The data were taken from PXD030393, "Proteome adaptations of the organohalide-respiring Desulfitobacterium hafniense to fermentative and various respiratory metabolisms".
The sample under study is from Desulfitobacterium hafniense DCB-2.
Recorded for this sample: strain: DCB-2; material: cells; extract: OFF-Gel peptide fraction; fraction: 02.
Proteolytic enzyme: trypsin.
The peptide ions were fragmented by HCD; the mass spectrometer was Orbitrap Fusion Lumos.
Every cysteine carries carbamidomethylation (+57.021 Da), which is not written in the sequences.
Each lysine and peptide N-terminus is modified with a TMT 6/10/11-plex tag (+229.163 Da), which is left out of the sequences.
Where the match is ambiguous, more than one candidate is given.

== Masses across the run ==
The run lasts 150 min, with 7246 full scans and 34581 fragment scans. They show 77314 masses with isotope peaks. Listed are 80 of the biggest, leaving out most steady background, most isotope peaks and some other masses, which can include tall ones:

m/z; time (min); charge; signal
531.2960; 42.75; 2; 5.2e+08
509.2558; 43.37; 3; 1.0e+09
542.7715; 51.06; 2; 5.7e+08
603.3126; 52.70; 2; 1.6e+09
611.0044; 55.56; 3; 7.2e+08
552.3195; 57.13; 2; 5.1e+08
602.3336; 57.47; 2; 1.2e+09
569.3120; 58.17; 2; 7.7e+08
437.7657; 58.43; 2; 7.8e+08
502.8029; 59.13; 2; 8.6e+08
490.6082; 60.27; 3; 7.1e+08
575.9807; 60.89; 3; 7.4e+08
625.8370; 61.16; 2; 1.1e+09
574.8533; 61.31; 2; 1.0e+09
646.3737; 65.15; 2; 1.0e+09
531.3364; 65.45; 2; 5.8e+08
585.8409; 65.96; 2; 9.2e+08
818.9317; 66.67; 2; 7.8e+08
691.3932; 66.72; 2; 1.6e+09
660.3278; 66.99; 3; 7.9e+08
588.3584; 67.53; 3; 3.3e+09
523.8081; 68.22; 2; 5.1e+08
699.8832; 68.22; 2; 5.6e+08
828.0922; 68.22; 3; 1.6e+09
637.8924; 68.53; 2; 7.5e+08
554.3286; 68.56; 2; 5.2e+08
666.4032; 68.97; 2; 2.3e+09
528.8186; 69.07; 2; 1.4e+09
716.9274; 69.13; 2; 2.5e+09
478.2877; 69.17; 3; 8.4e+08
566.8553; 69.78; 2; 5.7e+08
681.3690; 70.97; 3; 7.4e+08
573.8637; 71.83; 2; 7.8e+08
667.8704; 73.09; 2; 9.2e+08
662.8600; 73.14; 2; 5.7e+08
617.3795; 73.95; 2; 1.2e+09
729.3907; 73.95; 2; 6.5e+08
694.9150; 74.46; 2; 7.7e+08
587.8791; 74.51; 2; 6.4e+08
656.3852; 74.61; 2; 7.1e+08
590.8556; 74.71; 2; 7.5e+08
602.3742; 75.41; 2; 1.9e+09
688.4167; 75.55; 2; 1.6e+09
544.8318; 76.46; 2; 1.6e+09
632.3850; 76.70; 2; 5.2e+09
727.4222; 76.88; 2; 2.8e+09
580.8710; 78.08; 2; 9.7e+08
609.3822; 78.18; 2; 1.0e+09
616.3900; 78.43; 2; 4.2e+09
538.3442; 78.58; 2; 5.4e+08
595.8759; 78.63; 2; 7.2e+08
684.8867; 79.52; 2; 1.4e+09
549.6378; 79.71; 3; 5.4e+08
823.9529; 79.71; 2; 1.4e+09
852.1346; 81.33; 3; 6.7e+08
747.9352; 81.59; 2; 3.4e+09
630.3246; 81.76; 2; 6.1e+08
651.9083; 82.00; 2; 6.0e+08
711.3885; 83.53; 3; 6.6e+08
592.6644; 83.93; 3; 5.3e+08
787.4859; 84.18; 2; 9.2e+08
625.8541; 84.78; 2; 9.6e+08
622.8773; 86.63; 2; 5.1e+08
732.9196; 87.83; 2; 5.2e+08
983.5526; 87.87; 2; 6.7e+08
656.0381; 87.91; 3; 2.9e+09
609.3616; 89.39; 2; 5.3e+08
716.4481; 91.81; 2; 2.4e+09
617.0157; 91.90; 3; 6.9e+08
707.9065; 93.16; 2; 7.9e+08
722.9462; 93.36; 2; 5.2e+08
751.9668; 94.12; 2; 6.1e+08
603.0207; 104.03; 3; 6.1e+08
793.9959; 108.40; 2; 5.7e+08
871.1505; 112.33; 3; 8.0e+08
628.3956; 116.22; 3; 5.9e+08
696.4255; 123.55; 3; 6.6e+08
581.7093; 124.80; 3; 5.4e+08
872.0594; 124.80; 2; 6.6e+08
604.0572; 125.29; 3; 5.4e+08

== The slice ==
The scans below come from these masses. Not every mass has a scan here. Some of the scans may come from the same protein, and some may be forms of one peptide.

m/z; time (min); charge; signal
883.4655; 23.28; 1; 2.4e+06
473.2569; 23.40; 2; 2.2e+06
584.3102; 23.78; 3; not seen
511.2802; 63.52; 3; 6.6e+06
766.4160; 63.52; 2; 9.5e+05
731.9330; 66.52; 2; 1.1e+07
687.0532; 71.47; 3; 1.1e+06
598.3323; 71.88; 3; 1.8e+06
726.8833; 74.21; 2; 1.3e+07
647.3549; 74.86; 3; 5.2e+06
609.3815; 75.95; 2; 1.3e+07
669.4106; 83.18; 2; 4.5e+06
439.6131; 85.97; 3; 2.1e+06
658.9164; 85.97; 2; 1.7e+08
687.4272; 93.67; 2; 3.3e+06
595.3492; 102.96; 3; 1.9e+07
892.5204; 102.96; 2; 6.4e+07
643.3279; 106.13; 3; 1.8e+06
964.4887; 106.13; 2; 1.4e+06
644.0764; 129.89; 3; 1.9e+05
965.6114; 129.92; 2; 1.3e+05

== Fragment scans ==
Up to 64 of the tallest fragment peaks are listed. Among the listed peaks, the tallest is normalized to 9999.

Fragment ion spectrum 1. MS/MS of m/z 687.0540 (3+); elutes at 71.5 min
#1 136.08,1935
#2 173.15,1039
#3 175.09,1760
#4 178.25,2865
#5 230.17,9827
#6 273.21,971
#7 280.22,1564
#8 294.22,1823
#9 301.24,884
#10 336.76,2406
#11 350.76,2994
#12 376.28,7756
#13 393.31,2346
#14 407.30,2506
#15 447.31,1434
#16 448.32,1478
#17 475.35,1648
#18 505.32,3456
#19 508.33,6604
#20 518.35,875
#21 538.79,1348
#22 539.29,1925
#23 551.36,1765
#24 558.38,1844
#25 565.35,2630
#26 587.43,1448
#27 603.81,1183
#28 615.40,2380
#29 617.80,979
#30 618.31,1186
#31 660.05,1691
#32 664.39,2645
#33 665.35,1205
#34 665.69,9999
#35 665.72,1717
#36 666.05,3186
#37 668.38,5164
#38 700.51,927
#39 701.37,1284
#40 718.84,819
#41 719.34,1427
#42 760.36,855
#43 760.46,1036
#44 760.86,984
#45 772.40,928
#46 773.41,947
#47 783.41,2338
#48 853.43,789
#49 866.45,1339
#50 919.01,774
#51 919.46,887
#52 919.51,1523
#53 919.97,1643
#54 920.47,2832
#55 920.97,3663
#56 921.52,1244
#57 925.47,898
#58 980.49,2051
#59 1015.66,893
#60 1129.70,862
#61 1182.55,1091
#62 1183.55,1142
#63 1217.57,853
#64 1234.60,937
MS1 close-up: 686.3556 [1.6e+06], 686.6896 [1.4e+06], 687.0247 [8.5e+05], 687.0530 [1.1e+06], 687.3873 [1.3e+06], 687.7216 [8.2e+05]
Assignments: 376.28 = y1 | 505.32 = y2 | 668.38 = y3 | 783.41 = y4 | 587.43 = b1 | 294.22 = b1^2 | 700.51 = b2 | 350.76 = b2^2 | 407.30 = b3^2 | 1015.66 = b5 | 508.33 = b5^2 | 1129.70 = b6 | 565.35 = b6^2 | 866.45 = y5-64 | 980.49 = y6-64 | 1182.55 = y8-64 | 665.72 = p-64^3 | 136.08 = imm Y | 230.17 = whole tag | 666.05 = p-64^3+i | 1183.55 = y8-64+i
First choice: KLISDNM(ox)DYEK
ID confidence: 99%
Source protein: ATP synthase subunit a (atpB, B8FZ40)

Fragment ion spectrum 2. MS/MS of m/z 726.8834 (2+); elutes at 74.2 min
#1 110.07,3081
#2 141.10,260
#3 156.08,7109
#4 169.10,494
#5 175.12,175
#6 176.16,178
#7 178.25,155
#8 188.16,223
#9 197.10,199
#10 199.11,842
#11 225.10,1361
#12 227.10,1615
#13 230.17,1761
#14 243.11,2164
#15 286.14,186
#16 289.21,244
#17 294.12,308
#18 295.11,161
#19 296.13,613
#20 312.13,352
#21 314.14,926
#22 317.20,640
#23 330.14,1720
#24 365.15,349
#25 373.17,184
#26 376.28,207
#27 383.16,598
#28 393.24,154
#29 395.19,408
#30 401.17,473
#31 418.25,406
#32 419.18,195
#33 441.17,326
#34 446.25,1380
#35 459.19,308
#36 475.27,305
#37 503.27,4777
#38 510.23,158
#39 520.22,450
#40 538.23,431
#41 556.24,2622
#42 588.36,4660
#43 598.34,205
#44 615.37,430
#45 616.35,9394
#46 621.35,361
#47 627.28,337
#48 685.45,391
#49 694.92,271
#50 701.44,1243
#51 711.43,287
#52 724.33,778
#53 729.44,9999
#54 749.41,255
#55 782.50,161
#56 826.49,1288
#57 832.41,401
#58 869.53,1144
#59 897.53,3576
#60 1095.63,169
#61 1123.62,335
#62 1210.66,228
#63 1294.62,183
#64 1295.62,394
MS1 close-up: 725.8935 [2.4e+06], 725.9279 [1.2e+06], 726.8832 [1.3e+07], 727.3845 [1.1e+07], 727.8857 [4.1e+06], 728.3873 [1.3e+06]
Assignments: 156.08 = y1 | 243.11 = y2 | 330.14 = y3 | 459.19 = y4 | 556.24 = y5 | 627.28 = y6 | 724.33 = y7 | 317.20 = b1 | 446.25 = b2 | 503.27 = b3 | 616.35 = b4 | 729.44 = b5 | 826.49 = b6 | 897.53 = b7 | 1123.62 = b9 | 1210.66 = b10 | 225.10 = y2-18 | 312.13 = y3-18 | 441.17 = y4-18 | 538.23 = y5-18 | 598.34 = b4-18 | 711.43 = b5-18 | 289.21 = a1 | 418.25 = a2 | 475.27 = a3 | 588.36 = a4 | 701.44 = a5 | 869.53 = a7 | 1095.63 = a9 | 141.10 = int. PA-28 | 169.10 = int. PA | 199.11 = int. PE-28 | 227.10 = int. PE | 296.13 = int. PES-18 | 314.14 = int. PES | 395.19 = int. PAPE | 401.17 = int. PESS | 110.07 = imm H | 230.17 = whole tag
First choice: SEGILPAPESSH
ID confidence: 99%
Source protein: tryptophan synthase (Dhaf_0861, B8FX38)

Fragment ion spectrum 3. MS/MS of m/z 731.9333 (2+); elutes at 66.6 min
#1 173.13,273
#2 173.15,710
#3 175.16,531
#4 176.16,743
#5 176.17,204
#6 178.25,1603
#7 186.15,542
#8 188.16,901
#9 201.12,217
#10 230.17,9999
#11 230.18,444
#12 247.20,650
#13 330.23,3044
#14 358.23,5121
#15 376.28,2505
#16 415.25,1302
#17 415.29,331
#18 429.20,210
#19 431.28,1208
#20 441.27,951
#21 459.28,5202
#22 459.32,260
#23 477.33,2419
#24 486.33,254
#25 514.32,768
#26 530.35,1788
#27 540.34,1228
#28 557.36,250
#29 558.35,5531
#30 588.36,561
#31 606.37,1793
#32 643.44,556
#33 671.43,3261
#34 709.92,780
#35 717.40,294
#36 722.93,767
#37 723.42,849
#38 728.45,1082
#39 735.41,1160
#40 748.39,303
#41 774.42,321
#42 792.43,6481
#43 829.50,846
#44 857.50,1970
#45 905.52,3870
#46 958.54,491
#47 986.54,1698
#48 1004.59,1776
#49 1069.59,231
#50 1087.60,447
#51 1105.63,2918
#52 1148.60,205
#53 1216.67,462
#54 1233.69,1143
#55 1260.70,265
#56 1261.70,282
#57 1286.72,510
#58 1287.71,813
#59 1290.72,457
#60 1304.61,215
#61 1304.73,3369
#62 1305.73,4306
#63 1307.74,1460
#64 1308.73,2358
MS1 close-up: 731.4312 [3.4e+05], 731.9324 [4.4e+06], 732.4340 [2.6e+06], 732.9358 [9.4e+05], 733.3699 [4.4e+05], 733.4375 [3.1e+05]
Assignments: 376.28 = y1 | 477.33 = y2 | 606.37 = y3 | 735.41 = y4 | 792.43 = y5 | 905.52 = y6 | 1004.59 = y7 | 1105.63 = y8 | 358.23 = b1 | 459.28 = b2 | 558.35 = b3 | 671.43 = b4 | 728.45 = b5 | 857.50 = b6 | 986.54 = b7 | 459.32 = y2-18 | 588.36 = y3-18 | 717.40 = y4-18 | 774.42 = y5-18 | 441.27 = b2-18 | 540.34 = b3-18 | 1069.59 = b8-18 | 330.23 = a1 | 431.28 = a2 | 530.35 = a3 | 643.44 = a4 | 829.50 = a6 | 958.54 = a7 | 722.93 = p-18^2 | 723.42 = p-17^2 | 173.13 = int. TV-28 | 201.12 = int. TV | 429.20 = int. IGEE | 230.17 = whole tag
First choice: QTVIGEETK
ID confidence: 99%
Source protein: tryptophan synthase (Dhaf_0861, B8FX38)

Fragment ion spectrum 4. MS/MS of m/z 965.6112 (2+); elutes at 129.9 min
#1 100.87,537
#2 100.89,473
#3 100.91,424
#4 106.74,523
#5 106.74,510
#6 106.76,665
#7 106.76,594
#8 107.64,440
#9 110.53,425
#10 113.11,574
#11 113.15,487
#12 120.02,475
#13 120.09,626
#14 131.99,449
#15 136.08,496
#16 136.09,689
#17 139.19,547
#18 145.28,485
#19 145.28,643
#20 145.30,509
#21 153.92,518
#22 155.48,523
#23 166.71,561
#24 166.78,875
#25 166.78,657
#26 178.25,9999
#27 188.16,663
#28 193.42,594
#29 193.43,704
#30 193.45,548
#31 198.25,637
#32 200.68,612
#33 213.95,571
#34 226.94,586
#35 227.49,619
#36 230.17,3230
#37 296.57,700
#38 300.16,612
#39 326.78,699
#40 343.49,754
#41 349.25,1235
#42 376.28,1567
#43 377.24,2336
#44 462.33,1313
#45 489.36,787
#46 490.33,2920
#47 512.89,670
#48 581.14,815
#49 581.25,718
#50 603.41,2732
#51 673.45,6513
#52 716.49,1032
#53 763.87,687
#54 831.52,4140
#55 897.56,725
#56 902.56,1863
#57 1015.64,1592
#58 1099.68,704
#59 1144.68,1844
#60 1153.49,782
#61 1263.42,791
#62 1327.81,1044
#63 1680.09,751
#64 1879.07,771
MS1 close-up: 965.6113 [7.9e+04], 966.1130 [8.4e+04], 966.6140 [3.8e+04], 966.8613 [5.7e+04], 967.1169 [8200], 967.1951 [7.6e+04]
Assignments: 376.28 = y1 | 489.36 = y2 | 673.45 = y4 | 1327.81 = y10 | 377.24 = b1 | 490.33 = b2 | 603.41 = b3 | 716.49 = b4 | 831.52 = b5 | 902.56 = b6 | 1015.64 = b7 | 1144.68 = b8 | 897.56 = y6-18 | 349.25 = a1 | 462.33 = a2 | 300.16 = int. IDA | 230.17 = whole tag
First choice: FLLIDALELPSLK
ID confidence: 99%
Source protein: Ribonuclease HII (rnhB, B8FRK8)

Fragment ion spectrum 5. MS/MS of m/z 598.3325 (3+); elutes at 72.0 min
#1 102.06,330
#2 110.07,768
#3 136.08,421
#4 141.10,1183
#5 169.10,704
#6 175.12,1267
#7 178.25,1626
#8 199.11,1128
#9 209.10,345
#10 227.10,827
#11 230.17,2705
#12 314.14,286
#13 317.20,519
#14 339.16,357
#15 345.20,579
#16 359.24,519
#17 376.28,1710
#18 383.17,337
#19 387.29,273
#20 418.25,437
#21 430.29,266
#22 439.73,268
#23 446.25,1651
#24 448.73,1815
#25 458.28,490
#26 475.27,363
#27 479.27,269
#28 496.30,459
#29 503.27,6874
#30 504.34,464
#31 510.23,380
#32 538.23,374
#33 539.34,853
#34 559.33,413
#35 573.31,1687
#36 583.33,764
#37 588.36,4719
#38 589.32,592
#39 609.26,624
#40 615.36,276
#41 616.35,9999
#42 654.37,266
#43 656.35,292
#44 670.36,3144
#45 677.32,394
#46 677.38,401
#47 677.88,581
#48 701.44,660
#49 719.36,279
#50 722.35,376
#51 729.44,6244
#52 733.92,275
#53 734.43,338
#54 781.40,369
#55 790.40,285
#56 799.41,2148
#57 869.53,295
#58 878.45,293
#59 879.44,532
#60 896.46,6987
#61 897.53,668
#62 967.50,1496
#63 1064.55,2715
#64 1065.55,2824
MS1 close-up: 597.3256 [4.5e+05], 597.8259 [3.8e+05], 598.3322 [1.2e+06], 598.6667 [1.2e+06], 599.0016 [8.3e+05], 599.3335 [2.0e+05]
Relative to scan 2, the neutral mass is about 340.22 Da heavier. Shared peaks include scan 2's b1, b2, b3, b4, b5 and b7. Shifted by that mass: scan 2's y1 to 496.30 (y4 here), y2 to 583.33 (y5 here), y3 to 670.36 (y6 here), y4 to 799.41 (y7 here), y5 to 896.46 (y8 here).
Assignments: 175.12 = y1 | 359.24 = y3 | 496.30 = y4 | 583.33 = y5 | 670.36 = y6 | 799.41 = y7 | 896.46 = y8 | 448.73 = y8^2 | 967.50 = y9 | 1064.55 = y10 | 589.32 = y11^2 | 317.20 = b1 | 446.25 = b2 | 503.27 = b3 | 616.35 = b4 | 729.44 = b5 | 897.53 = b7 | 479.27 = y4-17 | 781.40 = y7-18 | 878.45 = y8-18 | 879.44 = y8-17 | 439.73 = y8-18^2 | 418.25 = a2 | 475.27 = a3 | 588.36 = a4 | 701.44 = a5 | 869.53 = a7 | 141.10 = int. PA-28 | 169.10 = int. PA | 199.11 = int. PE-28 | 209.10 = int. HA | 227.10 = int. PE | 314.14 = int. PES | 383.17 = int. SSHA | 538.23 = int. PESSH | 609.26 = int. PESSHA | 102.06 = imm E | 110.07 = imm H | 230.17 = whole tag | 1065.55 = y10+i
First choice: SEGILPAPESSHALR
ID confidence: 99%
Source protein: tryptophan synthase (Dhaf_0861, B8FX38)

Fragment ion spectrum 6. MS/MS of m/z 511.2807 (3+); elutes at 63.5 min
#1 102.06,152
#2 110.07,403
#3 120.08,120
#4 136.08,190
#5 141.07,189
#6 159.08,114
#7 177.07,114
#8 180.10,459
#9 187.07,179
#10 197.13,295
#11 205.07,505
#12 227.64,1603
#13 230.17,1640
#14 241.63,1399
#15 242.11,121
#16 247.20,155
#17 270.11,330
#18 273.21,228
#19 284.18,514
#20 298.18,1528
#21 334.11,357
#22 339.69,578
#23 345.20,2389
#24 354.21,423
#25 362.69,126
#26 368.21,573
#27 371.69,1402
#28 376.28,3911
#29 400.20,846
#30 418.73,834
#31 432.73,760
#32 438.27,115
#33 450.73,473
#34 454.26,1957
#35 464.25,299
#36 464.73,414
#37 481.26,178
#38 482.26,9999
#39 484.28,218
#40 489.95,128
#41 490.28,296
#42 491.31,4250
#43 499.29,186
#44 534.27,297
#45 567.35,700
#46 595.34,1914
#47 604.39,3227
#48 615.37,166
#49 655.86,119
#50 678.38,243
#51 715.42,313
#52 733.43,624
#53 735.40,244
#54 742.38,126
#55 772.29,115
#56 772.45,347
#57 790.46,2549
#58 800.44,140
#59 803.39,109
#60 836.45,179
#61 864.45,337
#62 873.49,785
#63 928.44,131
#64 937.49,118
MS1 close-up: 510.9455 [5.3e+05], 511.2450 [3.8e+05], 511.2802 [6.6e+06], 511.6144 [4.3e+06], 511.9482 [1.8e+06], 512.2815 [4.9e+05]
Assignments: 376.28 = y1 | 491.31 = y2 | 604.39 = y3 | 733.43 = y4 | 790.46 = y5 | 937.49 = y6 | 345.20 = b1 | 482.26 = b2 | 241.63 = b2^2 | 595.34 = b3 | 298.18 = b3^2 | 742.38 = b4 | 371.69 = b4^2 | 400.20 = b5^2 | 928.44 = b6 | 464.73 = b6^2 | 715.42 = y4-18 | 772.45 = y5-18 | 873.49 = y6-64 | 464.25 = b2-18 | 678.38 = b4-64 | 362.69 = b4-18^2 | 735.40 = b5-64 | 864.45 = b6-64 | 454.26 = a2 | 567.35 = a3 | 489.95 = p-64^3 | 159.08 = int. GE-28 | 177.07 = int. M(ox)G-28 | 187.07 = int. GE | 205.07 = int. M(ox)G | 334.11 = int. M(ox)GE | 102.06 = imm E | 110.07 = imm H | 230.17 = whole tag
First choice: DHLM(ox)GELDK
ID confidence: 99%
Source protein: Ribonuclease HII (rnhB, B8FRK8)

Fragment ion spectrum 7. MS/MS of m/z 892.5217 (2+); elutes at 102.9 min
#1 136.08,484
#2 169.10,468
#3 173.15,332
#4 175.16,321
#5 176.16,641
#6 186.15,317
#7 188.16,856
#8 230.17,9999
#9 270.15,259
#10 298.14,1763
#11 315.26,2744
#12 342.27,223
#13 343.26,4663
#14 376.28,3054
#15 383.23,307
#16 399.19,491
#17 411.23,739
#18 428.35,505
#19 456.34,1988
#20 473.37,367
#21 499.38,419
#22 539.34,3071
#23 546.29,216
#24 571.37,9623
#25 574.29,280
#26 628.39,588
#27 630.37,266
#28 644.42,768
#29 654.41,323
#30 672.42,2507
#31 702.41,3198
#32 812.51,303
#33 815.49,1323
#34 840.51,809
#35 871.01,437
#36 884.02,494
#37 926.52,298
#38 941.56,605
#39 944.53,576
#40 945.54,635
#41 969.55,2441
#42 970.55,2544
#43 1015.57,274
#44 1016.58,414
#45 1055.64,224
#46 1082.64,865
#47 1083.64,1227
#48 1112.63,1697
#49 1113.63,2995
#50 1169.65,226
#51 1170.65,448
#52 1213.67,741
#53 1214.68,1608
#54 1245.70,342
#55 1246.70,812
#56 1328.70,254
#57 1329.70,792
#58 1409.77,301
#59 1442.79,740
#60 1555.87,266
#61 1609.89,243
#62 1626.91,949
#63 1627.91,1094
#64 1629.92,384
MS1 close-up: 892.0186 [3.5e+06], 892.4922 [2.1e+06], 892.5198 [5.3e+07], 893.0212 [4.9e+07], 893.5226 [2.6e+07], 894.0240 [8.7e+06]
Assignments: 376.28 = y1 | 539.34 = y2 | 702.41 = y3 | 815.49 = y4 | 944.53 = y5 | 1015.57 = y6 | 1112.63 = y7 | 1213.67 = y8 | 1328.70 = y9 | 343.26 = b1 | 456.34 = b2 | 571.37 = b3 | 672.42 = b4 | 840.51 = b6 | 969.55 = b7 | 1082.64 = b8 | 1245.70 = b9 | 926.52 = y5-18 | 654.41 = b4-18 | 315.26 = a1 | 428.35 = a2 | 644.42 = a4 | 812.51 = a6 | 941.56 = a7 | 169.10 = int. PA | 270.15 = int. TPA | 298.14 = int. PAE | 399.19 = int. TPAE | 411.23 = int. PAEI | 574.29 = int. PAEIY | 136.08 = imm Y | 230.17 = whole tag | 945.54 = y5+i | 970.55 = b7+i
First choice: LLDTPAEIYYK
ID confidence: 99%
Source protein: tryptophan synthase (Dhaf_0861, B8FX38)

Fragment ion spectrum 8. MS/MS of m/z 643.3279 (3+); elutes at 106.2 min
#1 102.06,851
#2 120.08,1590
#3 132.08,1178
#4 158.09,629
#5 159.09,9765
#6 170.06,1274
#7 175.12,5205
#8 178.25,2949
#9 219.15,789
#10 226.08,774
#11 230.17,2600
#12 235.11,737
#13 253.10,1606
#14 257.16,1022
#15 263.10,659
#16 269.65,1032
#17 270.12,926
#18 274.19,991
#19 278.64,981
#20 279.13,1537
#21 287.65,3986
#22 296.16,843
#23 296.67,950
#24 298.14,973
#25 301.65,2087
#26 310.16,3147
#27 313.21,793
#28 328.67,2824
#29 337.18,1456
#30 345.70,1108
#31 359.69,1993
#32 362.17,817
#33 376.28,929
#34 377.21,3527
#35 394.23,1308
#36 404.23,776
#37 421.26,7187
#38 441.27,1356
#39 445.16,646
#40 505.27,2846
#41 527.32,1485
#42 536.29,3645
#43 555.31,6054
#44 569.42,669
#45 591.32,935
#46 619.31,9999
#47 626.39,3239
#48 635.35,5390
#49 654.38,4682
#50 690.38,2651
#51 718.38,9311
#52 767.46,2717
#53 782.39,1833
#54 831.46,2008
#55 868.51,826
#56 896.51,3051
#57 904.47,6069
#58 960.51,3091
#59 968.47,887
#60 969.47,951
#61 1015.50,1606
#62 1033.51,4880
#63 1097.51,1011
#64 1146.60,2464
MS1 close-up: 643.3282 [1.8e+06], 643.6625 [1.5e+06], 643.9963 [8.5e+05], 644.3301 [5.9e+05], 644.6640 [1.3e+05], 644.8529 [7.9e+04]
Assignments: 175.12 = y1 | 274.19 = y2 | 421.26 = y3 | 536.29 = y4 | 635.35 = y5 | 782.39 = y6 | 968.47 = y7 | 1097.51 = y8 | 377.21 = b1 | 505.27 = b2 | 619.31 = b3 | 718.38 = b4 | 831.46 = b5 | 960.51 = b6 | 158.09 = y1-17 | 257.16 = y2-17 | 404.23 = y3-17 | 904.47 = y7-64 | 1033.51 = y8-64 | 1146.60 = y9-64 | 441.27 = b2-64 | 555.31 = b3-64 | 654.38 = b4-64 | 767.46 = b5-64 | 896.51 = b6-64 | 591.32 = a3 | 690.38 = a4 | 235.11 = int. DF-28 | 263.10 = int. DF | 362.17 = int. VDF | 102.06 = imm E | 120.08 = imm F | 159.09 = imm W | 230.17 = whole tag | 969.47 = y7+i
First choice: M(ox)QNVLEWM(ox)VDFVR
ID confidence: 99%
Source protein: ATP synthase subunit a (atpB, B8FZ40)

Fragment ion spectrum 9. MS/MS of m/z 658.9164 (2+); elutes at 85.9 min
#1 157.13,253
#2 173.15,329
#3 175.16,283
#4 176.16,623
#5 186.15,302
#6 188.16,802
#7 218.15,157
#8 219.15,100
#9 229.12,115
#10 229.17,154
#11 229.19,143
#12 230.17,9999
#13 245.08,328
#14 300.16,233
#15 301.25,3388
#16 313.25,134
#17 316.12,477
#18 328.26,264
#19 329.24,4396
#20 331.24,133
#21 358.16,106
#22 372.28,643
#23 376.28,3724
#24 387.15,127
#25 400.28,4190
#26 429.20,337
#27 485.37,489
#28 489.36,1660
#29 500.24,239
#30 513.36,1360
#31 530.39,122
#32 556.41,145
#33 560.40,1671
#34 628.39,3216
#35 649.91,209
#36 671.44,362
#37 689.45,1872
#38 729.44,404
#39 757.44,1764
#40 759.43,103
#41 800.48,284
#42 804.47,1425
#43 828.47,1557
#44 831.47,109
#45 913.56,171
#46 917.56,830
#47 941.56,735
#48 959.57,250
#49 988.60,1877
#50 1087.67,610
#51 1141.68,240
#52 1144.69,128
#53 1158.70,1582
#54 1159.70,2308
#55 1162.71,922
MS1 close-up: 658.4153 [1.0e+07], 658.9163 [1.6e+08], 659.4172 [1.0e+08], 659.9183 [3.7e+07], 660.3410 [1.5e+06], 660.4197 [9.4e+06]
Assignments: 376.28 = y1 | 489.36 = y2 | 560.40 = y3 | 689.45 = y4 | 804.47 = y5 | 917.56 = y6 | 988.60 = y7 | 329.24 = b1 | 400.28 = b2 | 513.36 = b3 | 628.39 = b4 | 757.44 = b5 | 828.47 = b6 | 941.56 = b7 | 671.44 = y4-18 | 301.25 = a1 | 372.28 = a2 | 485.37 = a3 | 729.44 = a5 | 800.48 = a6 | 913.56 = a7 | 649.91 = p-18^2 | 229.12 = int. ID | 245.08 = int. DE | 300.16 = int. AID | 316.12 = int. DEA | 358.16 = int. IDE | 429.20 = int. AIDE | 230.17 = whole tag
First choice: VAIDEALK
ID confidence: 99%
Source protein: tryptophan synthase (Dhaf_0861, B8FX38)

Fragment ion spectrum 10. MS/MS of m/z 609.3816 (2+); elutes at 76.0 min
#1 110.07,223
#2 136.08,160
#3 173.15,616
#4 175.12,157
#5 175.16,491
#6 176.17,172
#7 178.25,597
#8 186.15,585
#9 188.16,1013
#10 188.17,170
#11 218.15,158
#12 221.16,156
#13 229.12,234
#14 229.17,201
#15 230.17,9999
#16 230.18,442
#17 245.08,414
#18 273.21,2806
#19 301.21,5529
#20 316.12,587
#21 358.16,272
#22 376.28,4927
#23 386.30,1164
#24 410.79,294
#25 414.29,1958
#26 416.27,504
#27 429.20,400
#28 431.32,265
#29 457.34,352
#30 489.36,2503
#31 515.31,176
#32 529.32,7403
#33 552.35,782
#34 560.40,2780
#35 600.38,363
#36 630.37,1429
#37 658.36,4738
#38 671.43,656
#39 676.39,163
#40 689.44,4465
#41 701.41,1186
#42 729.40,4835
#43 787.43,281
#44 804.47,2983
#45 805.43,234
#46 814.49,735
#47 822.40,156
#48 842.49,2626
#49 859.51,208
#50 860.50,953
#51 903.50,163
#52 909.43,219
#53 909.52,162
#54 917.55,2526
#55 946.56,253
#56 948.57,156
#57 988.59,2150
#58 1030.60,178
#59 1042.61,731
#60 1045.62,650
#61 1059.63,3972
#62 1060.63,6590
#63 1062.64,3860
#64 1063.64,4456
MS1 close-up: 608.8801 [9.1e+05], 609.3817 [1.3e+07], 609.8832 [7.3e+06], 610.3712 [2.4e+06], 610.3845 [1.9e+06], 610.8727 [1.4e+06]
Against scan 9, the neutral mass is about 99.07 Da lighter. Shared peaks include that scan's y1, y2, y3, y4, y5 and y6. Moved by the same mass: that scan's b2 to 301.21 (b1 here), b3 to 414.29 (b2 here), b4 to 529.32 (b3 here), b5 to 658.36 (b4 here), b6 to 729.40 (b5 here).
Assignments: 376.28 = y1 | 489.36 = y2 | 560.40 = y3 | 689.44 = y4 | 804.47 = y5 | 917.55 = y6 | 301.21 = b1 | 414.29 = b2 | 529.32 = b3 | 658.36 = b4 | 729.40 = b5 | 842.49 = b6 | 671.43 = y4-18 | 273.21 = a1 | 386.30 = a2 | 630.37 = a4 | 701.41 = a5 | 814.49 = a6 | 600.38 = p-18^2 | 229.12 = int. ID | 245.08 = int. DE | 316.12 = int. DEA | 358.16 = int. IDE | 429.20 = int. IDEA | 230.17 = whole tag
First choice: AIDEALK
ID confidence: 99%
Source protein: tryptophan synthase (Dhaf_0861, B8FX38)

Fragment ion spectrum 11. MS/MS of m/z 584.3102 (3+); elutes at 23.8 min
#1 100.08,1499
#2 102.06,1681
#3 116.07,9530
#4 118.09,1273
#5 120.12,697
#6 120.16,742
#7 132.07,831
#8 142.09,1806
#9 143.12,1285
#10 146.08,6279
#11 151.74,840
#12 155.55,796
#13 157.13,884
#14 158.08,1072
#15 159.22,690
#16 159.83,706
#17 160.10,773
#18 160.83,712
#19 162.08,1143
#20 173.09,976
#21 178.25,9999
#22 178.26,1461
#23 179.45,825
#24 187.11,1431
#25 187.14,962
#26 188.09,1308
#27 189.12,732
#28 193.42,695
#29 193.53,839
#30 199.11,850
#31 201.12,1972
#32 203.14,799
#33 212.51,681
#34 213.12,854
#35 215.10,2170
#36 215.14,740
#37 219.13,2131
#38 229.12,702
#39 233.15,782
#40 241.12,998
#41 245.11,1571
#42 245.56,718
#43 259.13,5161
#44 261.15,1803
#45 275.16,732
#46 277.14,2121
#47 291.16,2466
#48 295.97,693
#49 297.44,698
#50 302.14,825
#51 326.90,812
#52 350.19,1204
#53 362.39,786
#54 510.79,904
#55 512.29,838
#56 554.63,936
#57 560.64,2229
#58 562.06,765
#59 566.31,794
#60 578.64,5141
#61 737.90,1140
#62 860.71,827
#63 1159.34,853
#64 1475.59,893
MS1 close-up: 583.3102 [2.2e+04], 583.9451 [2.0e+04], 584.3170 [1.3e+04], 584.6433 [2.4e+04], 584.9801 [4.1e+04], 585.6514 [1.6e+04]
Assignments: no assignments
First choice: unassigned

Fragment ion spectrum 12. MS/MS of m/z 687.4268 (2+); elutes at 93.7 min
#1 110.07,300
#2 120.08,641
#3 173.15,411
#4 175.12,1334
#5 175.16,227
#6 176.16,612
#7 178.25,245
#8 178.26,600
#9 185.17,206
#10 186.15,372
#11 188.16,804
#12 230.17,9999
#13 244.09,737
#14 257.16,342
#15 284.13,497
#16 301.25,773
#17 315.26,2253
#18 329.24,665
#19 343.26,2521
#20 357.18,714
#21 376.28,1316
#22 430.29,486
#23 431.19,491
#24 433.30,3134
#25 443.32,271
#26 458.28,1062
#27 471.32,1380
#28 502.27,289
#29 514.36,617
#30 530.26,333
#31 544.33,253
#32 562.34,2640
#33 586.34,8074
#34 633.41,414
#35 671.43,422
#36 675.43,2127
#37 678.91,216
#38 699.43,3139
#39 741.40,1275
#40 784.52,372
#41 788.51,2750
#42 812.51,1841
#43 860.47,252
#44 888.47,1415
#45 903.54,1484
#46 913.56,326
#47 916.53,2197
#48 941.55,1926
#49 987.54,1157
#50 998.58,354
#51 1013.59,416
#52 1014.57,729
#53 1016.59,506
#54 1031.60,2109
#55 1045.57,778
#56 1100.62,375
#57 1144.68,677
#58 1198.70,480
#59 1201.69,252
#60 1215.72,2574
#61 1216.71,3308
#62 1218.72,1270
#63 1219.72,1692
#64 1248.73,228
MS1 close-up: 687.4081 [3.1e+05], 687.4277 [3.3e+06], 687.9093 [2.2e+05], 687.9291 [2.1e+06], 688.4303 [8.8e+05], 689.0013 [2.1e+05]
Assignments: 376.28 = y1 | 433.30 = y2 | 562.34 = y3 | 675.43 = y4 | 788.51 = y5 | 903.54 = y6 | 1031.60 = y7 | 343.26 = b1 | 471.32 = b2 | 586.34 = b3 | 699.43 = b4 | 812.51 = b5 | 941.55 = b6 | 998.58 = b7 | 544.33 = y3-18 | 1013.59 = y7-18 | 1014.57 = y7-17 | 315.26 = a1 | 443.32 = a2 | 671.43 = a4 | 784.52 = a5 | 913.56 = a6 | 678.91 = p-17^2 | 244.09 = int. QD | 357.18 = int. QDI | 230.17 = whole tag
First choice: IQDIIEGK
ID confidence: 99%
Source protein: DNA-binding ferritin-like protein (Dps family) (Dhaf_1682, B8FPR4)

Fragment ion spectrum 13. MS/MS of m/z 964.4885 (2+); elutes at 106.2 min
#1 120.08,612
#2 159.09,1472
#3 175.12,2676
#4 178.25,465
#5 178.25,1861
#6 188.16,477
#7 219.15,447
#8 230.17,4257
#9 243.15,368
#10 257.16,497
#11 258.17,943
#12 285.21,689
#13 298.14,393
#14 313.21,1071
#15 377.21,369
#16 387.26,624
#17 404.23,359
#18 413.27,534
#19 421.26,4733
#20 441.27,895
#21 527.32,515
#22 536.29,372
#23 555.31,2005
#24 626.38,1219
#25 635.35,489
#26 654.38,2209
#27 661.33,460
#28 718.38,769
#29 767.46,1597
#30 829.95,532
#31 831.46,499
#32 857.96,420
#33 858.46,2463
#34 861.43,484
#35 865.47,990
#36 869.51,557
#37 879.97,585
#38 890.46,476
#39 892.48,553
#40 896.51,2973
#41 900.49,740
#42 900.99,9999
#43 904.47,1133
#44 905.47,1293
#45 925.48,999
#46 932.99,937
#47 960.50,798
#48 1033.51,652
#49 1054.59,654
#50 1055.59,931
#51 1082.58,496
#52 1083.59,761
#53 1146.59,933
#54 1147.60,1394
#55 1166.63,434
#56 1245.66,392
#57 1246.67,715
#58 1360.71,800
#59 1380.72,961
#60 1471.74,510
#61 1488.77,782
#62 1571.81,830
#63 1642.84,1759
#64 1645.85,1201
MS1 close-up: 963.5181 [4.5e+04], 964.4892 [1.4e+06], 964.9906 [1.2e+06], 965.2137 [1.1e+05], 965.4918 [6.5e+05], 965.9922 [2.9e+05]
The same neutral mass as scan 8, at another charge and at about the same time. Recurring here: that scan's b1, b4, b5, b6, y1, y3, y4 and y5.
Assignments: 175.12 = y1 | 421.26 = y3 | 536.29 = y4 | 635.35 = y5 | 377.21 = b1 | 718.38 = b4 | 831.46 = b5 | 960.50 = b6 | 1146.59 = b7 | 257.16 = y2-17 | 404.23 = y3-17 | 904.47 = y7-64 | 1033.51 = y8-64 | 1245.66 = y10-64 | 441.27 = b2-64 | 555.31 = b3-64 | 654.38 = b4-64 | 767.46 = b5-64 | 896.51 = b6-64 | 1082.58 = b7-64 | 120.08 = imm F | 159.09 = imm W | 230.17 = whole tag | 905.47 = y7-64+i
First choice: M(ox)QNVLEWM(ox)VDFVR
ID confidence: 99%
Source protein: ATP synthase subunit a (atpB, B8FZ40)

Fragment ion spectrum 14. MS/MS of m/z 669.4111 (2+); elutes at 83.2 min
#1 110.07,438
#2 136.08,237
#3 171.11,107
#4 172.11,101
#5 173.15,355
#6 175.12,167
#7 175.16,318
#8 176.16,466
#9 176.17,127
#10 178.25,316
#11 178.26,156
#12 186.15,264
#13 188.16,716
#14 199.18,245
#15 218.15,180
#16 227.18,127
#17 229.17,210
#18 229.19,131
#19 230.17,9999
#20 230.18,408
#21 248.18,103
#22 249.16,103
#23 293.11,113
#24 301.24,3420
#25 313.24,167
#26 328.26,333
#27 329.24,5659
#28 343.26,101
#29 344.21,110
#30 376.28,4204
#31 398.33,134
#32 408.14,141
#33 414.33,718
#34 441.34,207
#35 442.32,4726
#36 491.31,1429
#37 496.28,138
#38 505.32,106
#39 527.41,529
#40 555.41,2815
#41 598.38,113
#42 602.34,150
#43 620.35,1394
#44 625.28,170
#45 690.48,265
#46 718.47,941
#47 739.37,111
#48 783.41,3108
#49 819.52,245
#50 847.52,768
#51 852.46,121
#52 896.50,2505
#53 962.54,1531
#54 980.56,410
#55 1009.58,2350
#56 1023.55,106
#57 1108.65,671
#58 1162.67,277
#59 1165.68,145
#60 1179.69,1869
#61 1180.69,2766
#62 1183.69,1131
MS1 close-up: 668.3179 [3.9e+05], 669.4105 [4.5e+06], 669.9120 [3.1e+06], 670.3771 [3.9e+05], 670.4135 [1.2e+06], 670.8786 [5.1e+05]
Assignments: 376.28 = y1 | 491.31 = y2 | 620.35 = y3 | 783.41 = y4 | 896.50 = y5 | 1009.58 = y6 | 329.24 = b1 | 442.32 = b2 | 555.41 = b3 | 718.47 = b4 | 847.52 = b5 | 962.54 = b6 | 602.34 = y3-18 | 301.24 = a1 | 414.33 = a2 | 527.41 = a3 | 690.48 = a4 | 819.52 = a5 | 199.18 = int. II-28 | 227.18 = int. II | 293.11 = int. YE | 408.14 = int. YED | 136.08 = imm Y | 230.17 = whole tag
First choice: VIIYEDK
ID confidence: 99%
Source protein: Addiction module toxin RelE (Dhaf_1441, B8FNX0)

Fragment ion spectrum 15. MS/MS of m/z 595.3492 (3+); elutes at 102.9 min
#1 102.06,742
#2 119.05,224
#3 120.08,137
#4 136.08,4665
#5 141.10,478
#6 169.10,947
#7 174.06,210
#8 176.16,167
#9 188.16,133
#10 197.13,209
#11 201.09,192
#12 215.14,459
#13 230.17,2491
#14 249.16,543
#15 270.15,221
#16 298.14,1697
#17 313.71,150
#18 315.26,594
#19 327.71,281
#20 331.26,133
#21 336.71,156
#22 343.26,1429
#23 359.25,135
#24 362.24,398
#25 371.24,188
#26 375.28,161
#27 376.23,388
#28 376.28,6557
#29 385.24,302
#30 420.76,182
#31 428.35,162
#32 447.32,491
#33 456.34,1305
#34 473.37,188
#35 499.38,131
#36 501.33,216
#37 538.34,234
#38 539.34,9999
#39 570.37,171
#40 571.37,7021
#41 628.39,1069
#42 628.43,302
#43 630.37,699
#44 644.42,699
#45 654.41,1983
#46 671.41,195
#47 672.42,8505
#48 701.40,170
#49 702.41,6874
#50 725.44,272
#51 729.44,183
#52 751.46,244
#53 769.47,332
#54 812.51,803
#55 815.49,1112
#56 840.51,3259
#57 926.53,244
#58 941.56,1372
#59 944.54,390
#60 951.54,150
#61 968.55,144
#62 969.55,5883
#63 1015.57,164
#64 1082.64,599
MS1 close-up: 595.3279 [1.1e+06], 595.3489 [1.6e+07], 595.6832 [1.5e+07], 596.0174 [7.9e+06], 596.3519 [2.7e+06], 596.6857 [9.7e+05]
The same neutral mass as scan 7, in a different charge state and at about the same time. Shared peaks include that scan's b7, b8, y1, y2, y3, y4, y5 and y6.
Assignments: 376.28 = y1 | 539.34 = y2 | 702.41 = y3 | 815.49 = y4 | 944.54 = y5 | 1015.57 = y6 | 343.26 = b1 | 456.34 = b2 | 571.37 = b3 | 672.42 = b4 | 769.47 = b5 | 840.51 = b6 | 969.55 = b7 | 1082.64 = b8 | 359.25 = y1-17 | 926.53 = y5-18 | 654.41 = b4-18 | 751.46 = b5-18 | 951.54 = b7-18 | 315.26 = a1 | 428.35 = a2 | 644.42 = a4 | 812.51 = a6 | 941.56 = a7 | 141.10 = int. PA-28 | 169.10 = int. PA | 201.09 = int. AE | 270.15 = int. TPA | 298.14 = int. PAE | 102.06 = imm E | 136.08 = imm Y | 230.17 = whole tag
First choice: LLDTPAEIYYK
ID confidence: 99%
Source protein: tryptophan synthase (Dhaf_0861, B8FX38)

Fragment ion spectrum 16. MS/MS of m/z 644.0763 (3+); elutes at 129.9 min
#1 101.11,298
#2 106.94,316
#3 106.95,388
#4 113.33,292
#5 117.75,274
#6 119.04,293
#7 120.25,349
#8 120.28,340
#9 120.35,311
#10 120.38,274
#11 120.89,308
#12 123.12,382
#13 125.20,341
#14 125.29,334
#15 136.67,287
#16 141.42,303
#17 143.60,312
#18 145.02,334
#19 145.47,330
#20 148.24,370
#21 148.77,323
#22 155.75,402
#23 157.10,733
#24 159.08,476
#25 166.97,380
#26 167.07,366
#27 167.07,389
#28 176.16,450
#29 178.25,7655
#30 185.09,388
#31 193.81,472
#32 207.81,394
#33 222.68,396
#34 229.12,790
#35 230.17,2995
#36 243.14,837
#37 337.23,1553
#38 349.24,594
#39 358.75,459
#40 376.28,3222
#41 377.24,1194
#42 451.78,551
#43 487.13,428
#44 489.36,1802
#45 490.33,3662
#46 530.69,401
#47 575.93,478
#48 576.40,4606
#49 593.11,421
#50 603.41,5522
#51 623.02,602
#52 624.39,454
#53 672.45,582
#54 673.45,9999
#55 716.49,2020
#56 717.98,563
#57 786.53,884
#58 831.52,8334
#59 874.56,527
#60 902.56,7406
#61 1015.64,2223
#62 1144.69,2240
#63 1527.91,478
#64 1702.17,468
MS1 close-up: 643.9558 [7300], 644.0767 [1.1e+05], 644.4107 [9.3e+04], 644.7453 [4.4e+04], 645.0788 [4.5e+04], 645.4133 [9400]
Same neutral mass as scan 4, in a different charge state and at about the same time. Shared peaks include scan 4's b4, b5, b6, b7, b8, y1, y2 and y4.
Assignments: 376.28 = y1 | 489.36 = y2 | 576.40 = y3 | 673.45 = y4 | 337.23 = y4^2 | 786.53 = y5 | 377.24 = b1 | 490.33 = b2 | 603.41 = b3 | 716.49 = b4 | 831.52 = b5 | 902.56 = b6 | 1015.64 = b7 | 1144.69 = b8 | 349.24 = a1 | 874.56 = a6 | 157.10 = int. PS-28 | 185.09 = int. PS | 229.12 = int. ID | 243.14 = int. LE | 230.17 = whole tag
First choice: FLLIDALELPSLK
ID confidence: 99%
Source protein: Ribonuclease HII (rnhB, B8FRK8)

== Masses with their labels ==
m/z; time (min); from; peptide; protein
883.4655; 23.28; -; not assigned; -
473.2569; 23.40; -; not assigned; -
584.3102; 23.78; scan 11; not assigned; -
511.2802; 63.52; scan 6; DHLM(ox)GELDK; rnhB
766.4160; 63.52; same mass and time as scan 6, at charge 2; DHLM(ox)GELDK; rnhB
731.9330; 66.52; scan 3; QTVIGEETK; tryptophan synthase (B8FX38)
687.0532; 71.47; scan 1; KLISDNM(ox)DYEK; atpB
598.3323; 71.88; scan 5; SEGILPAPESSHALR; tryptophan synthase (B8FX38)
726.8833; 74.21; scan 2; SEGILPAPESSH; tryptophan synthase (B8FX38)
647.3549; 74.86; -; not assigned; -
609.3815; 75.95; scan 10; AIDEALK; tryptophan synthase (B8FX38)
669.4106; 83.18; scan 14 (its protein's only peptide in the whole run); VIIYEDK; Addiction module toxin RelE (B8FNX0) (rests on one peptide)
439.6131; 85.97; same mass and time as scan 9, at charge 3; VAIDEALK; tryptophan synthase (B8FX38)
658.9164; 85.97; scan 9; VAIDEALK; tryptophan synthase (B8FX38)
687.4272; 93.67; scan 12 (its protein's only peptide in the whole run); IQDIIEGK; DNA-binding ferritin-like protein (Dps family) (B8FPR4) (rests on one peptide)
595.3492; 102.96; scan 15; LLDTPAEIYYK; tryptophan synthase (B8FX38)
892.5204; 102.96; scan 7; LLDTPAEIYYK; tryptophan synthase (B8FX38)
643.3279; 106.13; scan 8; M(ox)QNVLEWM(ox)VDFVR; atpB
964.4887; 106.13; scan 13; M(ox)QNVLEWM(ox)VDFVR; atpB
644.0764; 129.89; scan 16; FLLIDALELPSLK; rnhB
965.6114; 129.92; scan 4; FLLIDALELPSLK; rnhB

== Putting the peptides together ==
- Scans 1, 8 and 13: 2 peptides of ATP synthase subunit a (atpB, B8FZ40). These scans cover residues 48-71 of its 245 residues.
- Scans 2, 3, 5, 7, 9, 10 and 15: 6 peptides of tryptophan synthase (Dhaf_0861, B8FX38). These scans cover residues 94-104, 241-249 and 379-401 of its 455 residues.
- Scans 4, 6 and 16: 2 peptides of Ribonuclease HII (rnhB, B8FRK8). These scans cover residues 167-179 and 207-215 of its 260 residues.